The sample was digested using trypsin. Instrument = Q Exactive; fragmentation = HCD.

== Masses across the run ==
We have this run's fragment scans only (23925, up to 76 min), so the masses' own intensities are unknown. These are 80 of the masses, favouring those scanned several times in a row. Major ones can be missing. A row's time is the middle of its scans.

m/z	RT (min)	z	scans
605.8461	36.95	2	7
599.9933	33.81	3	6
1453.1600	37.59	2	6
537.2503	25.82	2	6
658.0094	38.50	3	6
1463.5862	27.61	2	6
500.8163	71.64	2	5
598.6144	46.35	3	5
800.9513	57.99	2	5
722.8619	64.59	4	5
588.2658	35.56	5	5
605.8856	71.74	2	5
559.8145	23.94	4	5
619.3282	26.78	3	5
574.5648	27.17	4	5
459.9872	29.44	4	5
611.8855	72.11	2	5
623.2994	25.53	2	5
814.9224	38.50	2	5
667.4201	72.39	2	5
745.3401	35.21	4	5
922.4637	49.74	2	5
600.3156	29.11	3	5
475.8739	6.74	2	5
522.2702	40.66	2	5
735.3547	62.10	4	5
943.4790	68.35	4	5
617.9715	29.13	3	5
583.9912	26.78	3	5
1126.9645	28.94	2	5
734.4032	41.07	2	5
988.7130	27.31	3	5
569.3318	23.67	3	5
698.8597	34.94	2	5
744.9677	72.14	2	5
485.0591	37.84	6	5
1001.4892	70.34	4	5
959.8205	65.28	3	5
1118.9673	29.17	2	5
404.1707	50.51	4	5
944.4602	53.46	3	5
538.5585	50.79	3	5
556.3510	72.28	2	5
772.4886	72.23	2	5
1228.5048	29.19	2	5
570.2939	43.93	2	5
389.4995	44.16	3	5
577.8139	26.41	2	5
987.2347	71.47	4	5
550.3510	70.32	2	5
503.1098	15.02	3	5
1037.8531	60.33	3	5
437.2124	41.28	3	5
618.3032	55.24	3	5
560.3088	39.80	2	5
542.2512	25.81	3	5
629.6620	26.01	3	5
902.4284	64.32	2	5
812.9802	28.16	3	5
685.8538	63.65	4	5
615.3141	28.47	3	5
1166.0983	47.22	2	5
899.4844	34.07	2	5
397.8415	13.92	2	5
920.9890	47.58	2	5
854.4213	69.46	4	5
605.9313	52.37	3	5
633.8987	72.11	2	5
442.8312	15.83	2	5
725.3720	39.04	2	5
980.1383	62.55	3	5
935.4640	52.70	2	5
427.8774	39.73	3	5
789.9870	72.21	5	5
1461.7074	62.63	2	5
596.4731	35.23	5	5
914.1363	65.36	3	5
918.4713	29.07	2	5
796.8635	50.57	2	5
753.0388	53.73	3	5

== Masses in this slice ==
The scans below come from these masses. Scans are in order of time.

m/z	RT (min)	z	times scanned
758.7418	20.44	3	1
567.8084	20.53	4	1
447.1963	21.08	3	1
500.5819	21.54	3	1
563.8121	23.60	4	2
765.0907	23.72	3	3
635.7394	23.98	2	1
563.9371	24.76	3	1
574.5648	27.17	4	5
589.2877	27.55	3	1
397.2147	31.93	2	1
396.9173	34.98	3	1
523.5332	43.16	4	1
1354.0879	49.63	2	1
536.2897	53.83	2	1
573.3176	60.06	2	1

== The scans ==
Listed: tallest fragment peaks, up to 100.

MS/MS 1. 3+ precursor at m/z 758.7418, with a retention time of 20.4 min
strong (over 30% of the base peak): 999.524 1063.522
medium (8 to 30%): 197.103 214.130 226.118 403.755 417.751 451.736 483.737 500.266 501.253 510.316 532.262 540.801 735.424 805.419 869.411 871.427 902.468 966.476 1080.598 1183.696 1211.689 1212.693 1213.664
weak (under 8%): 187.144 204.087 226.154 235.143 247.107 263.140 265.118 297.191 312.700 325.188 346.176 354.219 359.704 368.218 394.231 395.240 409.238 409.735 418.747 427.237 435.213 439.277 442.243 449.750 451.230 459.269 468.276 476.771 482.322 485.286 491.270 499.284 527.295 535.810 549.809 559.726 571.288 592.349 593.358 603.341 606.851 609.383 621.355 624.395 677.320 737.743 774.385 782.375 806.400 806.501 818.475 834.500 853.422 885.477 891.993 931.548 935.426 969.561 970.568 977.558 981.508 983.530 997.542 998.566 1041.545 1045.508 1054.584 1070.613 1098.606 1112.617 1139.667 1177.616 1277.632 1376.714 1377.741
Peptide matches:
  GRPKAPQVYTIPPPKEQM(ox)AK, carrying a sodium ion in place of a proton (+21.982 Da) at an undetermined site (90%)
Labelled peaks: 197.103 (b2-NH3) | 214.130 (b2) | 297.191 (internal PKA) | 325.188 (internal PQV) | 359.704 (b7-NH3++) | 368.218 (b7++) | 409.238 (b8-NH3++) | 417.751 (b8++) | 435.213 (y7++) | 439.277 (b4) | 451.736 (y8-CH4SO++) | 482.322 (a5) | 483.737 (y8++) | 499.284 (b9++) | 500.266 (y9-CH4SO++) | 510.316 (b5) | 532.262 (y9++) | 540.801 (b10-H2O++) | 549.809 (b10++) | 571.288 (internal PPPKE(na)) | 735.424 (b7) | 805.419 (y7-CH4SO) | 806.501 (a8) | 834.500 (b8) | 869.411 (y7) | 902.468 (y8-CH4SO) | 966.476 (y8) | 969.561 (a9) | 997.542 (b9) | 999.524 (y9-CH4SO) | 1045.508 (y9-H2O) | 1063.522 (y9) | 1070.613 (a10) | 1080.598 (b10-H2O) | 1098.606 (b10) | 1183.696 (a11) | 1211.689 (b11) | 1212.693 (b11 M+1) | 1277.632 (y11) | 1376.714 (y12-CH4SO)

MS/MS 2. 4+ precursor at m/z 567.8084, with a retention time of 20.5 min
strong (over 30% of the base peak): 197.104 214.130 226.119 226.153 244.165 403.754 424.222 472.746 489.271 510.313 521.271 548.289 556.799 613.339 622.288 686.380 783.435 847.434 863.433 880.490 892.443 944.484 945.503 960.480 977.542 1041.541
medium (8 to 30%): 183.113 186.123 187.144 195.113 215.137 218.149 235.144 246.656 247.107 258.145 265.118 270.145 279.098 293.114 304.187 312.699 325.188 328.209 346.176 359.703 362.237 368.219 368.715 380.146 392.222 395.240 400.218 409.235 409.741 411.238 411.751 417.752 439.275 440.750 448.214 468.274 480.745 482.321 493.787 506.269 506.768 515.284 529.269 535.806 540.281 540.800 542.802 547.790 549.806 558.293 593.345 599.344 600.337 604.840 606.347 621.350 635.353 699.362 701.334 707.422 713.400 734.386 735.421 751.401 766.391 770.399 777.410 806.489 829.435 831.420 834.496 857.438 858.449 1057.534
Against scan 1, this peptide measures about 6.00 Da lighter. The peaks in common include that scan's b2, b4, b5, b7, b7++, b8, b8++ and b10++. Moved by the same mass, divided by the ion's charge: scan 1's y9 to 1057.534, y9++ to 529.269.
Peptide matches:
  GRPKAPQVYTIP(ox)PPKEQM(ox)AK (60%)
  GRPKAPQVYTIPP(ox)PKEQM(ox)AK (10%)
Too few site-determining ions to place the modification firmly.
Labelled peaks for the leading candidate: 197.104 (b2-NH3) | 214.130 (b2) | 218.149 (y2) | 246.656 (b5-H2O++) | 304.187 (b6++) | 325.188 (internal PQV) | 359.703 (b7-NH3++) | 368.219 (b7++) | 392.222 (y7-CH4SO++) | 409.235 (b8-NH3++) | 417.752 (b8++) | 424.222 (y7++) | 439.275 (b4) | 440.750 (y8-CH4SO++) | 472.746 (y8++) | 482.321 (a5) | 510.313 (b5) | 529.269 (y9++) | 540.800 (b10-H2O++) | 549.806 (b10++) | 606.347 (b11++) | 622.288 (y5) | 635.353 (b17+++) | 686.380 (y6-CH4SO) | 735.421 (b7) | 751.401 (b14-NH3++) | 783.435 (y7-CH4SO) | 829.435 (y7-H2O) | 831.420 (y14++) | 834.496 (b8) | 847.434 (y7) | 880.490 (y8-CH4SO) | 944.484 (y8) | 1057.534 (y9)

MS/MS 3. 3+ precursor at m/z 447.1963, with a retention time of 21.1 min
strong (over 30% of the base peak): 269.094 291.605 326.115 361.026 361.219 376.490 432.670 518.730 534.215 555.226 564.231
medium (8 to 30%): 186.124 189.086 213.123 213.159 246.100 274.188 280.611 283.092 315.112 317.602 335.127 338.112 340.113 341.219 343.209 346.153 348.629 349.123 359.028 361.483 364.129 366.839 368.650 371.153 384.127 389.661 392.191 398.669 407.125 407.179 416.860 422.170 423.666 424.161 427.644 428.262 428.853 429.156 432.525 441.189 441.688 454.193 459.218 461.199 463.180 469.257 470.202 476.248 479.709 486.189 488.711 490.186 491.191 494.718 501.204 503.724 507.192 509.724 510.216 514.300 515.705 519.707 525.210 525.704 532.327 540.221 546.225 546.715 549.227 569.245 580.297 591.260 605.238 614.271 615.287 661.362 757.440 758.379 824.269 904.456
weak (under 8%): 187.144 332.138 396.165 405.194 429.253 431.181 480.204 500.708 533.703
Peptide matches: unknown

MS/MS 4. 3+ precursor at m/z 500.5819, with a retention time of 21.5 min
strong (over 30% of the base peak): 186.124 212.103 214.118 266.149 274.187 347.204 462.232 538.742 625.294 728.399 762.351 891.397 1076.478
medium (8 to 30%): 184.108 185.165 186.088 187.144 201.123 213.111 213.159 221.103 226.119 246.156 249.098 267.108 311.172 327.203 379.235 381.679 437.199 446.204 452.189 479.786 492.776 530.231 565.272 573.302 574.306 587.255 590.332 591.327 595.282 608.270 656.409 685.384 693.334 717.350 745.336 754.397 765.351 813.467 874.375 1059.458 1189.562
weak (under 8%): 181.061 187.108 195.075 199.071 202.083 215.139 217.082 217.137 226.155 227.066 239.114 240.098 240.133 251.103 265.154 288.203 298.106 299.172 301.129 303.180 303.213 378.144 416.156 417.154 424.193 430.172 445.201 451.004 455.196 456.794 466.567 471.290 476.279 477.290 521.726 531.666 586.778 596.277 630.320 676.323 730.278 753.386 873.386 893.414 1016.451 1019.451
Peptide matches:
  PNVIGQEHYDTAR (99%)
Labelled peaks: 184.108 (a2) | 185.165 (internal VI-CO) | 186.088 (internal GQ) | 186.124 (internal NV-CO) | 195.075 (b2-NH3) | 199.071 (internal DT-H2O) | 212.103 (b2) | 213.159 (internal VI) | 214.118 (internal NV) | 217.082 (internal DT) | 239.114 (internal EH-CO) | 246.156 (y2) | 249.098 (internal EH-H2O) | 267.108 (internal EH) | 299.172 (internal IGQ) | 301.129 (internal HY) | 311.172 (b3) | 327.203 (internal NVI) | 347.204 (y3) | 381.679 (y6++) | 416.156 (internal HYD) | 430.172 (internal EHY) | 437.199 (y7-H2O++) | 445.201 (y4-NH3) | 446.204 (y7++) | 452.189 (internal GQEH) | 462.232 (y4) | 530.231 (y9-NH3++) | 538.742 (y9++) | 591.327 (b6-H2O) | 595.282 (y10++) | 608.270 (y5-NH3) | 625.294 (y5) | 693.334 (y12-NH3++) | 762.351 (y6) | 873.386 (y7-H2O) | 874.375 (y7-NH3) | 891.397 (y7) | 1019.451 (y8) | 1059.458 (y9-NH3) | 1076.478 (y9) | 1189.562 (y10)

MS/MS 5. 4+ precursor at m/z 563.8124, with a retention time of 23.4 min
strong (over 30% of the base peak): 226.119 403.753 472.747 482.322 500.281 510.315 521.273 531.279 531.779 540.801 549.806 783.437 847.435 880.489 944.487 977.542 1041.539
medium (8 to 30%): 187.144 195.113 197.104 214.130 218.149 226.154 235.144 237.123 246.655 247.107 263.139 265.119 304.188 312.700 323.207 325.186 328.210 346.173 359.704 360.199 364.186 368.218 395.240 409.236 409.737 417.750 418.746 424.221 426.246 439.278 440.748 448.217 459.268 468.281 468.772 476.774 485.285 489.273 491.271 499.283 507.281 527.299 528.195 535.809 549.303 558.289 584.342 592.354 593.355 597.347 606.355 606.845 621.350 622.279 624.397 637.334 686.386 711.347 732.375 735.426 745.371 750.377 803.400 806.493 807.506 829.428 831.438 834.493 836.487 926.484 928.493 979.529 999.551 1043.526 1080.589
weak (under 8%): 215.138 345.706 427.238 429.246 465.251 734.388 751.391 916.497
Against scan 1, the neutral mass is about 21.98 Da lighter. Recurring here: scan 1's b4, b5, b7, b7++, b8, b8++, b9++ and b10++. Moved by the same mass, divided by the ion's charge: scan 1's y7 to 847.435, y7++ to 424.221, y8 to 944.487, y8++ to 472.747, y9 to 1041.539.
Peptide matches:
  GRPKAPQVYTIPPPKEQM(ox)AK (99%)
Labelled peaks: 187.144 (internal TI-CO) | 195.113 (internal PP) | 197.104 (b2-NH3) | 214.130 (b2) | 215.138 (internal TI) | 218.149 (y2) | 226.119 (internal PQ) | 226.154 (internal PK) | 235.144 (internal VY-CO) | 237.123 (internal YT-CO) | 246.655 (b5-H2O++) | 247.107 (internal YT-H2O) | 263.139 (internal VY) | 265.119 (internal YT) | 304.188 (b6++) | 323.207 (internal PPK) | 325.186 (internal PQV) | 346.173 (internal VYT-H2O) | 359.704 (b7-NH3++) | 364.186 (internal VYT) | 368.218 (b7++) | 409.236 (b8-NH3++) | 417.750 (b8++) | 424.221 (y7++) | 429.246 (y4-CH4SO) | 439.278 (b4) | 440.748 (y8-CH4SO++) | 472.747 (y8++) | 482.322 (a5) | 489.273 (y9-CH4SO++) | 499.283 (b9++) | 510.315 (b5) | 521.273 (y9++) | 540.801 (b10-H2O++) | 549.303 (internal PPPKE) | 549.806 (b10++) | 558.289 (y5-CH4SO) | 597.347 (b11-H2O++) | 686.386 (y6-CH4SO) | 732.375 (y6-H2O) | 735.426 (b7) | 750.377 (y6) | 783.437 (y7-CH4SO) | 829.428 (y7-H2O) | 834.493 (b8) | 847.435 (y7) | 880.489 (b16++) | 926.484 (y8-H2O) | 944.487 (y8) | 977.542 (y9-CH4SO) | 1041.539 (y9) | 1080.589 (b10-H2O)

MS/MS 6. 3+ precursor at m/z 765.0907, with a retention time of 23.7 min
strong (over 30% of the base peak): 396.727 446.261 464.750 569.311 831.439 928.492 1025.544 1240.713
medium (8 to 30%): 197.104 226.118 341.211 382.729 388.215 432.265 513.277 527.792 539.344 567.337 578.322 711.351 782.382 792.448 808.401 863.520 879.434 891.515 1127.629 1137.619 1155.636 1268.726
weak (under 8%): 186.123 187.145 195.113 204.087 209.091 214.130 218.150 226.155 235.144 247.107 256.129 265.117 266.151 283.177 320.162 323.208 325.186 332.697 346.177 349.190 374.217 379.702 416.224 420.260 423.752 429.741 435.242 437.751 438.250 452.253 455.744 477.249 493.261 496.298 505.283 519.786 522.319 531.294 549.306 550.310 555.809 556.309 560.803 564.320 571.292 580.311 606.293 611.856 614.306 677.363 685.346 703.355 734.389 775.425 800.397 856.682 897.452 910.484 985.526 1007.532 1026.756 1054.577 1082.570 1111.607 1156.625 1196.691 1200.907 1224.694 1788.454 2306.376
Peptide matches:
  GRPK(cam)APQVYTIPPPKEQMAK (75%)
Labelled peaks: 195.113 (internal PP) | 197.104 (b2-NH3) | 214.130 (b2) | 218.150 (y2) | 226.118 (internal PQ) | 226.155 (internal PK) | 247.107 (internal YT-H2O) | 265.117 (internal YT) | 283.177 (internal PK(cam)) | 323.208 (internal PPK) | 325.186 (internal PQV) | 332.697 (b6++) | 349.190 (y3) | 388.215 (b7-NH3++) | 396.727 (b7++) | 416.224 (y7++) | 420.260 (internal PPPK) | 437.751 (b8-NH3++) | 446.261 (b8++) | 452.253 (internal PPKE) | 455.744 (y8-H2O++) | 464.750 (y8++) | 477.249 (y4) | 496.298 (b4) | 513.277 (y9++) | 527.792 (b9++) | 539.344 (a5) | 549.306 (internal PPPKE) | 550.310 (b5-NH3) | 567.337 (b5) | 569.311 (b10-H2O++) | 578.322 (b10++) | 580.311 (internal PPKEQ) | 606.293 (y5) | 677.363 (internal PPPKEQ) | 711.351 (internal PPKEQM) | 734.389 (y6) | 775.425 (b7-NH3) | 792.448 (b7) | 831.439 (y7) | 863.520 (a8) | 891.515 (b8) | 910.484 (y8-H2O) | 928.492 (y8) | 1007.532 (y9-H2O) | 1025.544 (y9) | 1054.577 (b9) | 1127.629 (a10) | 1137.619 (b10-H2O) | 1155.636 (b10)

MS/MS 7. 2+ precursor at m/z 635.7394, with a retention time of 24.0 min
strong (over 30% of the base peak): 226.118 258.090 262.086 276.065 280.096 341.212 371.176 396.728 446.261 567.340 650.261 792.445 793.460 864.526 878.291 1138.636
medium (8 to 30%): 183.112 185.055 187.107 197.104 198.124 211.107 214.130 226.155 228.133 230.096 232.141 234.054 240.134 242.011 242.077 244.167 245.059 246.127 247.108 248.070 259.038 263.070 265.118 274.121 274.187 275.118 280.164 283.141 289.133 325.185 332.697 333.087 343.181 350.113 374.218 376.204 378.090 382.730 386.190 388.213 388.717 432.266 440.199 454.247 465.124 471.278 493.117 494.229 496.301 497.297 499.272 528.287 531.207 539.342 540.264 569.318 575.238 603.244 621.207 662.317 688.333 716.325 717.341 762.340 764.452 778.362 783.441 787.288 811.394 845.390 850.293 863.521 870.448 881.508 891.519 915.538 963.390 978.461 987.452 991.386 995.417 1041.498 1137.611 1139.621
Peptide matches:
  DC(cam)GC(cam)KPC(cam)IC(cam)T (99%)
Labelled peaks: 248.070 (a2) | 262.086 (y2-H2O) | 276.065 (b2) | 280.096 (y2) | 333.087 (b3) | 465.124 (a4) | 493.117 (b4) | 621.207 (b5) | 650.261 (y5) | 778.362 (y6) | 878.291 (b7) | 963.390 (a8) | 991.386 (b8) | 995.417 (y8)

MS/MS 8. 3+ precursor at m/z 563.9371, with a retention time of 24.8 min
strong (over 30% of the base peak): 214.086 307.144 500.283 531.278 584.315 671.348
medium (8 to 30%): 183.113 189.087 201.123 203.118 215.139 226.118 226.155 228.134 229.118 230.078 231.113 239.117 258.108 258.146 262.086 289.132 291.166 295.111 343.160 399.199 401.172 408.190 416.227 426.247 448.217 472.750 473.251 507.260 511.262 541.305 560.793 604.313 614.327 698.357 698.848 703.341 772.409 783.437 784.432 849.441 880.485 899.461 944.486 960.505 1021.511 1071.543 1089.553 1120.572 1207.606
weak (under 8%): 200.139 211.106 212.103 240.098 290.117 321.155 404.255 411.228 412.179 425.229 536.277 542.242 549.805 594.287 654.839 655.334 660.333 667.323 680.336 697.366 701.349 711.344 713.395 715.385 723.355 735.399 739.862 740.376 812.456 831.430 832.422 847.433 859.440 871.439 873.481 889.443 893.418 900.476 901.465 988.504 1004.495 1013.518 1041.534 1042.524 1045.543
Peptide matches:
  FM(ox)STSVGDRVSVTC(cam)K (99%)
Labelled peaks: 231.113 (b2-CH4SO) | 289.132 (y5-NH3++) | 290.117 (y2-NH3) | 295.111 (b2) | 307.144 (y2) | 408.190 (y3) | 416.227 (y7-H2O++) | 425.229 (y7++) | 507.260 (y4) | 511.262 (y9++) | 560.793 (y10++) | 594.287 (y5) | 604.313 (y11++) | 654.839 (y12++) | 698.357 (y13++) | 832.422 (y7-NH3) | 1004.495 (y9-NH3) | 1021.511 (y9) | 1120.572 (y10) | 1207.606 (y11)

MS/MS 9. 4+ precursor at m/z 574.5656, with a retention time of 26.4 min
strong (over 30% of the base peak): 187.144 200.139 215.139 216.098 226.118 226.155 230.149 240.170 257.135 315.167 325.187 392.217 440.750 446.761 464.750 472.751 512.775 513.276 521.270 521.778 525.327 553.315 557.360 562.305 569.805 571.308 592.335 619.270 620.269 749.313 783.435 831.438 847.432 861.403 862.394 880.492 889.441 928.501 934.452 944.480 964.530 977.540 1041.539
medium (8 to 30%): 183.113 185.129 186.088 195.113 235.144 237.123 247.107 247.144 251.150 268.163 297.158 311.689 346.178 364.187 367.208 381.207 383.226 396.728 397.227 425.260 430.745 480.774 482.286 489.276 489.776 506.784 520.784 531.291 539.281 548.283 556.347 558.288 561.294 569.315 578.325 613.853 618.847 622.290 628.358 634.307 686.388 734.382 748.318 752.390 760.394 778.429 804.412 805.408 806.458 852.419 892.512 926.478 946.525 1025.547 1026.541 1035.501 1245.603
Compared with scan 5, this peptide measures about 43.01 Da heavier. Recurring here: scan 5's y7, y8, y8++, y9 and y9++. Moved by the same mass, divided by the ion's charge: scan 5's b2 to 257.135, b4 to 482.286, b5 to 553.315, b7 to 778.429, b9++ to 520.784.
Peptide matches:
  (carb)-GRPKAPQVYTIPPPKEQM(ox)AK (75%)
Labelled peaks: 200.139 (y2-H2O) | 257.135 (b2) | 268.163 (b5-H2O++) | 325.187 (internal PQV) | 364.187 (internal VYT) | 381.207 (b10+++) | 430.745 (b8-NH3++) | 440.750 (y8-CH4SO++) | 472.751 (y8++) | 482.286 (b4) | 489.276 (y9-CH4SO++) | 489.776 (y9-CH4SO++ M+1) | 520.784 (b9++) | 521.270 (y9++) | 525.327 (a5) | 553.315 (b5) | 558.288 (y5-CH4SO) | 562.305 (b10-H2O++) | 571.308 (b10++) | 618.847 (b11-H2O++) | 622.290 (y5) | 778.429 (b7) | 783.435 (y7-CH4SO) | 847.432 (y7) | 880.492 (y8-CH4SO) | 926.478 (y8-H2O) | 944.480 (y8) | 977.540 (y9-CH4SO) | 1041.539 (y9)

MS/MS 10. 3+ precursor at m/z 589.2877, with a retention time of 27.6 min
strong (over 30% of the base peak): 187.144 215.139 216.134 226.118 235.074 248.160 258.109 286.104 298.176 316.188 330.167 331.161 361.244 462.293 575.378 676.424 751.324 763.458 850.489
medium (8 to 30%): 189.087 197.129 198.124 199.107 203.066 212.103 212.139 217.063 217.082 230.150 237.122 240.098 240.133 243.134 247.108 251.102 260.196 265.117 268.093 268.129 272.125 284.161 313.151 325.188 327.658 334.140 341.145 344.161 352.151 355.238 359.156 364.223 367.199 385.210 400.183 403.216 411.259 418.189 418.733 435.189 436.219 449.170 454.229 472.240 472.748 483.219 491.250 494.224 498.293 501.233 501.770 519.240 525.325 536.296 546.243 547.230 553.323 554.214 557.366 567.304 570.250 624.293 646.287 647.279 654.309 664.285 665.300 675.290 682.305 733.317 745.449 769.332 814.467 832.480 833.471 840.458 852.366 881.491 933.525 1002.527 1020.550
Peptide matches:
  SKDSTYSM(ox)SSTLTLTK (99%)
Labelled peaks: 187.144 (internal TL-CO) | 189.087 (internal ST) | 197.129 (internal TL-H2O) | 198.124 (b2-H2O) | 199.107 (b2-NH3) | 203.066 (internal DS) | 215.139 (internal TL) | 216.134 (b2) | 217.063 (internal SM(ox)-H2O) | 230.150 (y2-H2O) | 235.074 (internal SM(ox)) | 237.122 (internal TY-CO) | 247.108 (internal TY-H2O) | 248.160 (y2) | 251.102 (internal YS) | 265.117 (internal TY) | 298.176 (internal TLT-H2O) | 313.151 (b3-H2O) | 316.188 (internal TLT) | 331.161 (b3) | 334.140 (internal STY-H2O) | 352.151 (internal STY) | 361.244 (y3) | 400.183 (b4-H2O) | 403.216 (internal STLT) | 418.189 (b4) | 462.293 (y4) | 501.233 (b5-H2O) | 519.240 (b5) | 557.366 (y5-H2O) | 575.378 (y5) | 654.309 (a6) | 664.285 (b6-H2O) | 676.424 (y6) | 682.305 (b6) | 745.449 (y7-H2O) | 751.324 (b7-H2O) | 763.458 (y7) | 769.332 (b7) | 832.480 (y8-H2O) | 833.471 (y8-NH3) | 850.489 (y8) | 933.525 (y9-CH4SO)

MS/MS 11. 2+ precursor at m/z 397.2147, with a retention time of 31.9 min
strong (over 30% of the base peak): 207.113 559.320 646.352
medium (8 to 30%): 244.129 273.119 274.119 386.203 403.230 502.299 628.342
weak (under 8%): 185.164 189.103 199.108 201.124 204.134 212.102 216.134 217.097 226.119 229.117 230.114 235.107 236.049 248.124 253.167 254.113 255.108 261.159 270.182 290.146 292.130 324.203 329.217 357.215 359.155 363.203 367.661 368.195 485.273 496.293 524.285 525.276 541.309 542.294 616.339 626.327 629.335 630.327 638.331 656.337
Peptide matches:
  FSGVLDR (99%)
Labelled peaks: 201.124 (internal LD-CO) | 207.113 (a2) | 217.097 (b2-H2O) | 226.119 (internal SGV-H2O) | 229.117 (internal LD) | 235.107 (b2) | 244.129 (internal SGV) | 270.182 (internal GVL) | 273.119 (y2-NH3) | 274.119 (b3-H2O) | 290.146 (y2) | 292.130 (b3) | 357.215 (internal SGVL) | 386.203 (y3-NH3) | 403.230 (y3) | 485.273 (y4-NH3) | 502.299 (y4) | 541.309 (y5-H2O) | 542.294 (y5-NH3) | 559.320 (y5) | 628.342 (y6-H2O) | 646.352 (y6)

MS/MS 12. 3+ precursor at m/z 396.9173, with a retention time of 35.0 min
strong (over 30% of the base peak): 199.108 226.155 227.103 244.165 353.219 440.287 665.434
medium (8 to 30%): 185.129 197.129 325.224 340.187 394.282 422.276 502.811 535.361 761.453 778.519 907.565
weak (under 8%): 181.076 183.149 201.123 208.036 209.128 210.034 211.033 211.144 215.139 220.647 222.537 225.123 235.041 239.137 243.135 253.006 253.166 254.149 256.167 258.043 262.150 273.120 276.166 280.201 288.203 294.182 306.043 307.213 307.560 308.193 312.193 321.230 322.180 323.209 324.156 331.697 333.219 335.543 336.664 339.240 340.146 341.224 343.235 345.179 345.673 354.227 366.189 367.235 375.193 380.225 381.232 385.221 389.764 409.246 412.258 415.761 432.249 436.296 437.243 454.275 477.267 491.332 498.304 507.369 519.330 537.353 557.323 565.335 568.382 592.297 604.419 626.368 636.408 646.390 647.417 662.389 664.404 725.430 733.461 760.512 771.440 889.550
Peptide matches:
  AIPELPKPVPK (99%)
Labelled peaks: 185.129 (b2) | 220.647 (y4++) | 226.155 (y2-H2O) | 244.165 (y2) | 294.182 (internal PVP) | 323.209 (internal PKP) | 325.224 (y3-H2O) | 333.219 (y6++) | 335.543 (y9+++) | 339.240 (internal LPK) | 340.187 (internal IPE) | 343.235 (y3) | 389.764 (y7++) | 422.276 (y4-H2O) | 440.287 (y4) | 502.811 (y9++) | 519.330 (internal PKPVP) | 565.335 (internal PELPK) | 568.382 (y5) | 662.389 (internal PELPKP) | 665.434 (y6) | 778.519 (y7) | 889.550 (y8-H2O) | 907.565 (y8)

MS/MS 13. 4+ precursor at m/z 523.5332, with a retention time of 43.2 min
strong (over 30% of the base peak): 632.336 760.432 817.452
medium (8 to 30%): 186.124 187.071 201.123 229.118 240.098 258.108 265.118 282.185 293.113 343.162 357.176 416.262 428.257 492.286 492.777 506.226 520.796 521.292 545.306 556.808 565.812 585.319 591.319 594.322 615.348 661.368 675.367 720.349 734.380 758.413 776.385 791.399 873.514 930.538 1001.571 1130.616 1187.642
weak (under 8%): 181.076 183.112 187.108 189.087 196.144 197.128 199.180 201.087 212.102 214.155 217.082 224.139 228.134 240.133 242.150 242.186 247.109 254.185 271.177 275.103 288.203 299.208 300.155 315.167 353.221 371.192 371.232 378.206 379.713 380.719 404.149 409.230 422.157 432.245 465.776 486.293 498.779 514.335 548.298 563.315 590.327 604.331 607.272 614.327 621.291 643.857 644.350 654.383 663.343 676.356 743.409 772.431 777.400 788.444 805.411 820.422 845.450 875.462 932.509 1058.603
Peptide matches: no confident match

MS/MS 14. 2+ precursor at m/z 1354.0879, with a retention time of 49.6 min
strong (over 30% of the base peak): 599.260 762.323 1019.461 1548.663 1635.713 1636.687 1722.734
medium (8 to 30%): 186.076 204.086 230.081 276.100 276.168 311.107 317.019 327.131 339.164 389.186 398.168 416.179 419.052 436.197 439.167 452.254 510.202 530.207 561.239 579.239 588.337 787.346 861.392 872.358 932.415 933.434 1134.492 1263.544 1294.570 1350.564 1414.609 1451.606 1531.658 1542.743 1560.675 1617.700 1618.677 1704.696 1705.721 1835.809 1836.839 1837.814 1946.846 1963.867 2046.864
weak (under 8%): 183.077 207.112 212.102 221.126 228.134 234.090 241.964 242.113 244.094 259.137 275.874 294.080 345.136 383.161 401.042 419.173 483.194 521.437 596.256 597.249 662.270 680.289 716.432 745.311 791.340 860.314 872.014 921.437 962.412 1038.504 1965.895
Peptide matches:
  SSSTAYM(ox)QLSSPTSEDSAVYYC(cam)TR (99%)
Labelled peaks: 244.094 (b3-H2O) | 259.137 (y2-NH3) | 276.100 (internal M(ox)Q) | 276.168 (y2) | 311.107 (internal YM(ox)) | 345.136 (b4-H2O) | 389.186 (internal M(ox)QL) | 416.179 (b5-H2O) | 419.173 (y3-NH3) | 436.197 (y3) | 439.167 (internal YM(ox)Q) | 483.194 (internal TAYM(ox)) | 510.202 (internal AYM(ox)Q) | 530.207 (internal PTSED) | 579.239 (b6-H2O) | 597.249 (b6) | 599.260 (y4) | 680.289 (b7-CH4SO) | 762.323 (y5) | 861.392 (y6) | 872.358 (b8) | 921.437 (b9-CH4SO) | 932.415 (y7) | 1019.461 (y8) | 1134.492 (y9) | 1263.544 (y10) | 1350.564 (y11) | 1451.606 (y12) | 1531.658 (y13-NH3) | 1548.663 (y13) | 1617.700 (y14-H2O) | 1618.677 (y14-NH3) | 1635.713 (y14) | 1704.696 (y15-H2O) | 1705.721 (y15-NH3) | 1722.734 (y15) | 1835.809 (y16) | 1946.846 (y17-NH3) | 1963.867 (y17)

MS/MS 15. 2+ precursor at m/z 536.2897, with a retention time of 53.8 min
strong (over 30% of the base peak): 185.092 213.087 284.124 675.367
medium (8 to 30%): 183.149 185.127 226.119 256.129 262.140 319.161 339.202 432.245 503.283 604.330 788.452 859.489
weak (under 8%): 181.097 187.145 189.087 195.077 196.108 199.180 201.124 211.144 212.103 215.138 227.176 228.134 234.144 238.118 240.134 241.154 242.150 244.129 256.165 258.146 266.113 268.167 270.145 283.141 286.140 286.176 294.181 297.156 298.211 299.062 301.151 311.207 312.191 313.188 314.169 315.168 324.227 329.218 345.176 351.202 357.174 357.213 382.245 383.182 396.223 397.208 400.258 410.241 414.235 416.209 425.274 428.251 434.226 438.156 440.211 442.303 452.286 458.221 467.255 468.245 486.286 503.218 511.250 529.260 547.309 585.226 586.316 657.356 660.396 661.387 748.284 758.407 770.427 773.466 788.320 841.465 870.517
Peptide matches:
  (+26)-DAALATALGDK (85%)
Labelled peaks: 185.092 (a2) | 185.127 (internal AL) | 195.077 (b2-H2O) | 213.087 (b2) | 242.150 (internal ALG) | 244.129 (y2-H2O) | 256.129 (a3) | 256.165 (internal AAL) | 262.140 (y2) | 266.113 (b3-H2O) | 268.167 (internal LAT-H2O) | 284.124 (b3) | 286.140 (internal LGD) | 286.176 (internal LAT) | 301.151 (y3-H2O) | 319.161 (y3) | 357.174 (internal ALGD) | 357.213 (internal ALAT) | 397.208 (b4) | 414.235 (y4-H2O) | 432.245 (y4) | 468.245 (b5) | 503.283 (y5) | 586.316 (y6-H2O) | 604.330 (y6) | 657.356 (y7-H2O) | 675.367 (y7) | 788.452 (y8) | 859.489 (y9)

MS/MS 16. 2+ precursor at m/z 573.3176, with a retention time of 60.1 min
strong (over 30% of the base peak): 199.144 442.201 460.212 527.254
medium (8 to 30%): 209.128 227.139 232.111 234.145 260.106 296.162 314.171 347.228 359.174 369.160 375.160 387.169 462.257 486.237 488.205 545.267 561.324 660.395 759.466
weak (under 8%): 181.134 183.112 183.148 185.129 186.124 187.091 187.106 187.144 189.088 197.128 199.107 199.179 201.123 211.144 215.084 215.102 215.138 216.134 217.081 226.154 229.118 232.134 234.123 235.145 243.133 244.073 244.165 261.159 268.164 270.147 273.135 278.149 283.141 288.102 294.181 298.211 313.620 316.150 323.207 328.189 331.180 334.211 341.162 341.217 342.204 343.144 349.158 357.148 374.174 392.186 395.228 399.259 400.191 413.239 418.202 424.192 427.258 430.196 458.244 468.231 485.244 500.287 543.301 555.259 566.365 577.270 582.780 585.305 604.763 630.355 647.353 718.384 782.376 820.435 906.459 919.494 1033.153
Peptide matches:
  (+26)-VTC(cam)VVVDISK (85%)
Labelled peaks: 199.144 (a2) | 209.128 (b2-H2O) | 216.134 (y2-H2O) | 227.139 (b2) | 234.145 (y2) | 298.211 (internal VVV) | 314.171 (internal VVD) | 316.150 (internal DIS) | 328.189 (internal VDI) | 347.228 (y3) | 359.174 (a3) | 369.160 (b3-H2O) | 387.169 (b3) | 413.239 (internal VVVD) | 427.258 (internal VVDI) | 458.244 (a4) | 462.257 (y4) | 468.231 (b4-H2O) | 486.237 (b4) | 561.324 (y5) | 585.305 (b5) | 660.395 (y6) | 759.466 (y7) | 919.494 (y8)

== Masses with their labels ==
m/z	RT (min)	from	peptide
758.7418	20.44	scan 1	GRPKAPQVYTIPPPKEQM(ox)AK plus a sodium ion in place of a proton (+21.982 Da), site not determined
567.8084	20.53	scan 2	GRPKAPQVYTIP(ox)PPKEQM(ox)AK (uncertain)
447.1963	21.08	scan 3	unknown
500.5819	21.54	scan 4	PNVIGQEHYDTAR
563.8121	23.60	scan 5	GRPKAPQVYTIPPPKEQM(ox)AK
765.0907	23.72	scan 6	GRPK(cam)APQVYTIPPPKEQMAK (uncertain)
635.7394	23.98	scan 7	DC(cam)GC(cam)KPC(cam)IC(cam)T
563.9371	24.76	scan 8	FM(ox)STSVGDRVSVTC(cam)K
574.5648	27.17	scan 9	(carb)-GRPKAPQVYTIPPPKEQM(ox)AK (uncertain)
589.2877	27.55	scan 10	SKDSTYSM(ox)SSTLTLTK
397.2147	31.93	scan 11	FSGVLDR
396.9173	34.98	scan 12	AIPELPKPVPK
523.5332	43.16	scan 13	unknown
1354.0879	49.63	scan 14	SSSTAYM(ox)QLSSPTSEDSAVYYC(cam)TR
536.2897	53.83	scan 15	(+26)-DAALATALGDK
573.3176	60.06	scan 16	(+26)-VTC(cam)VVVDISK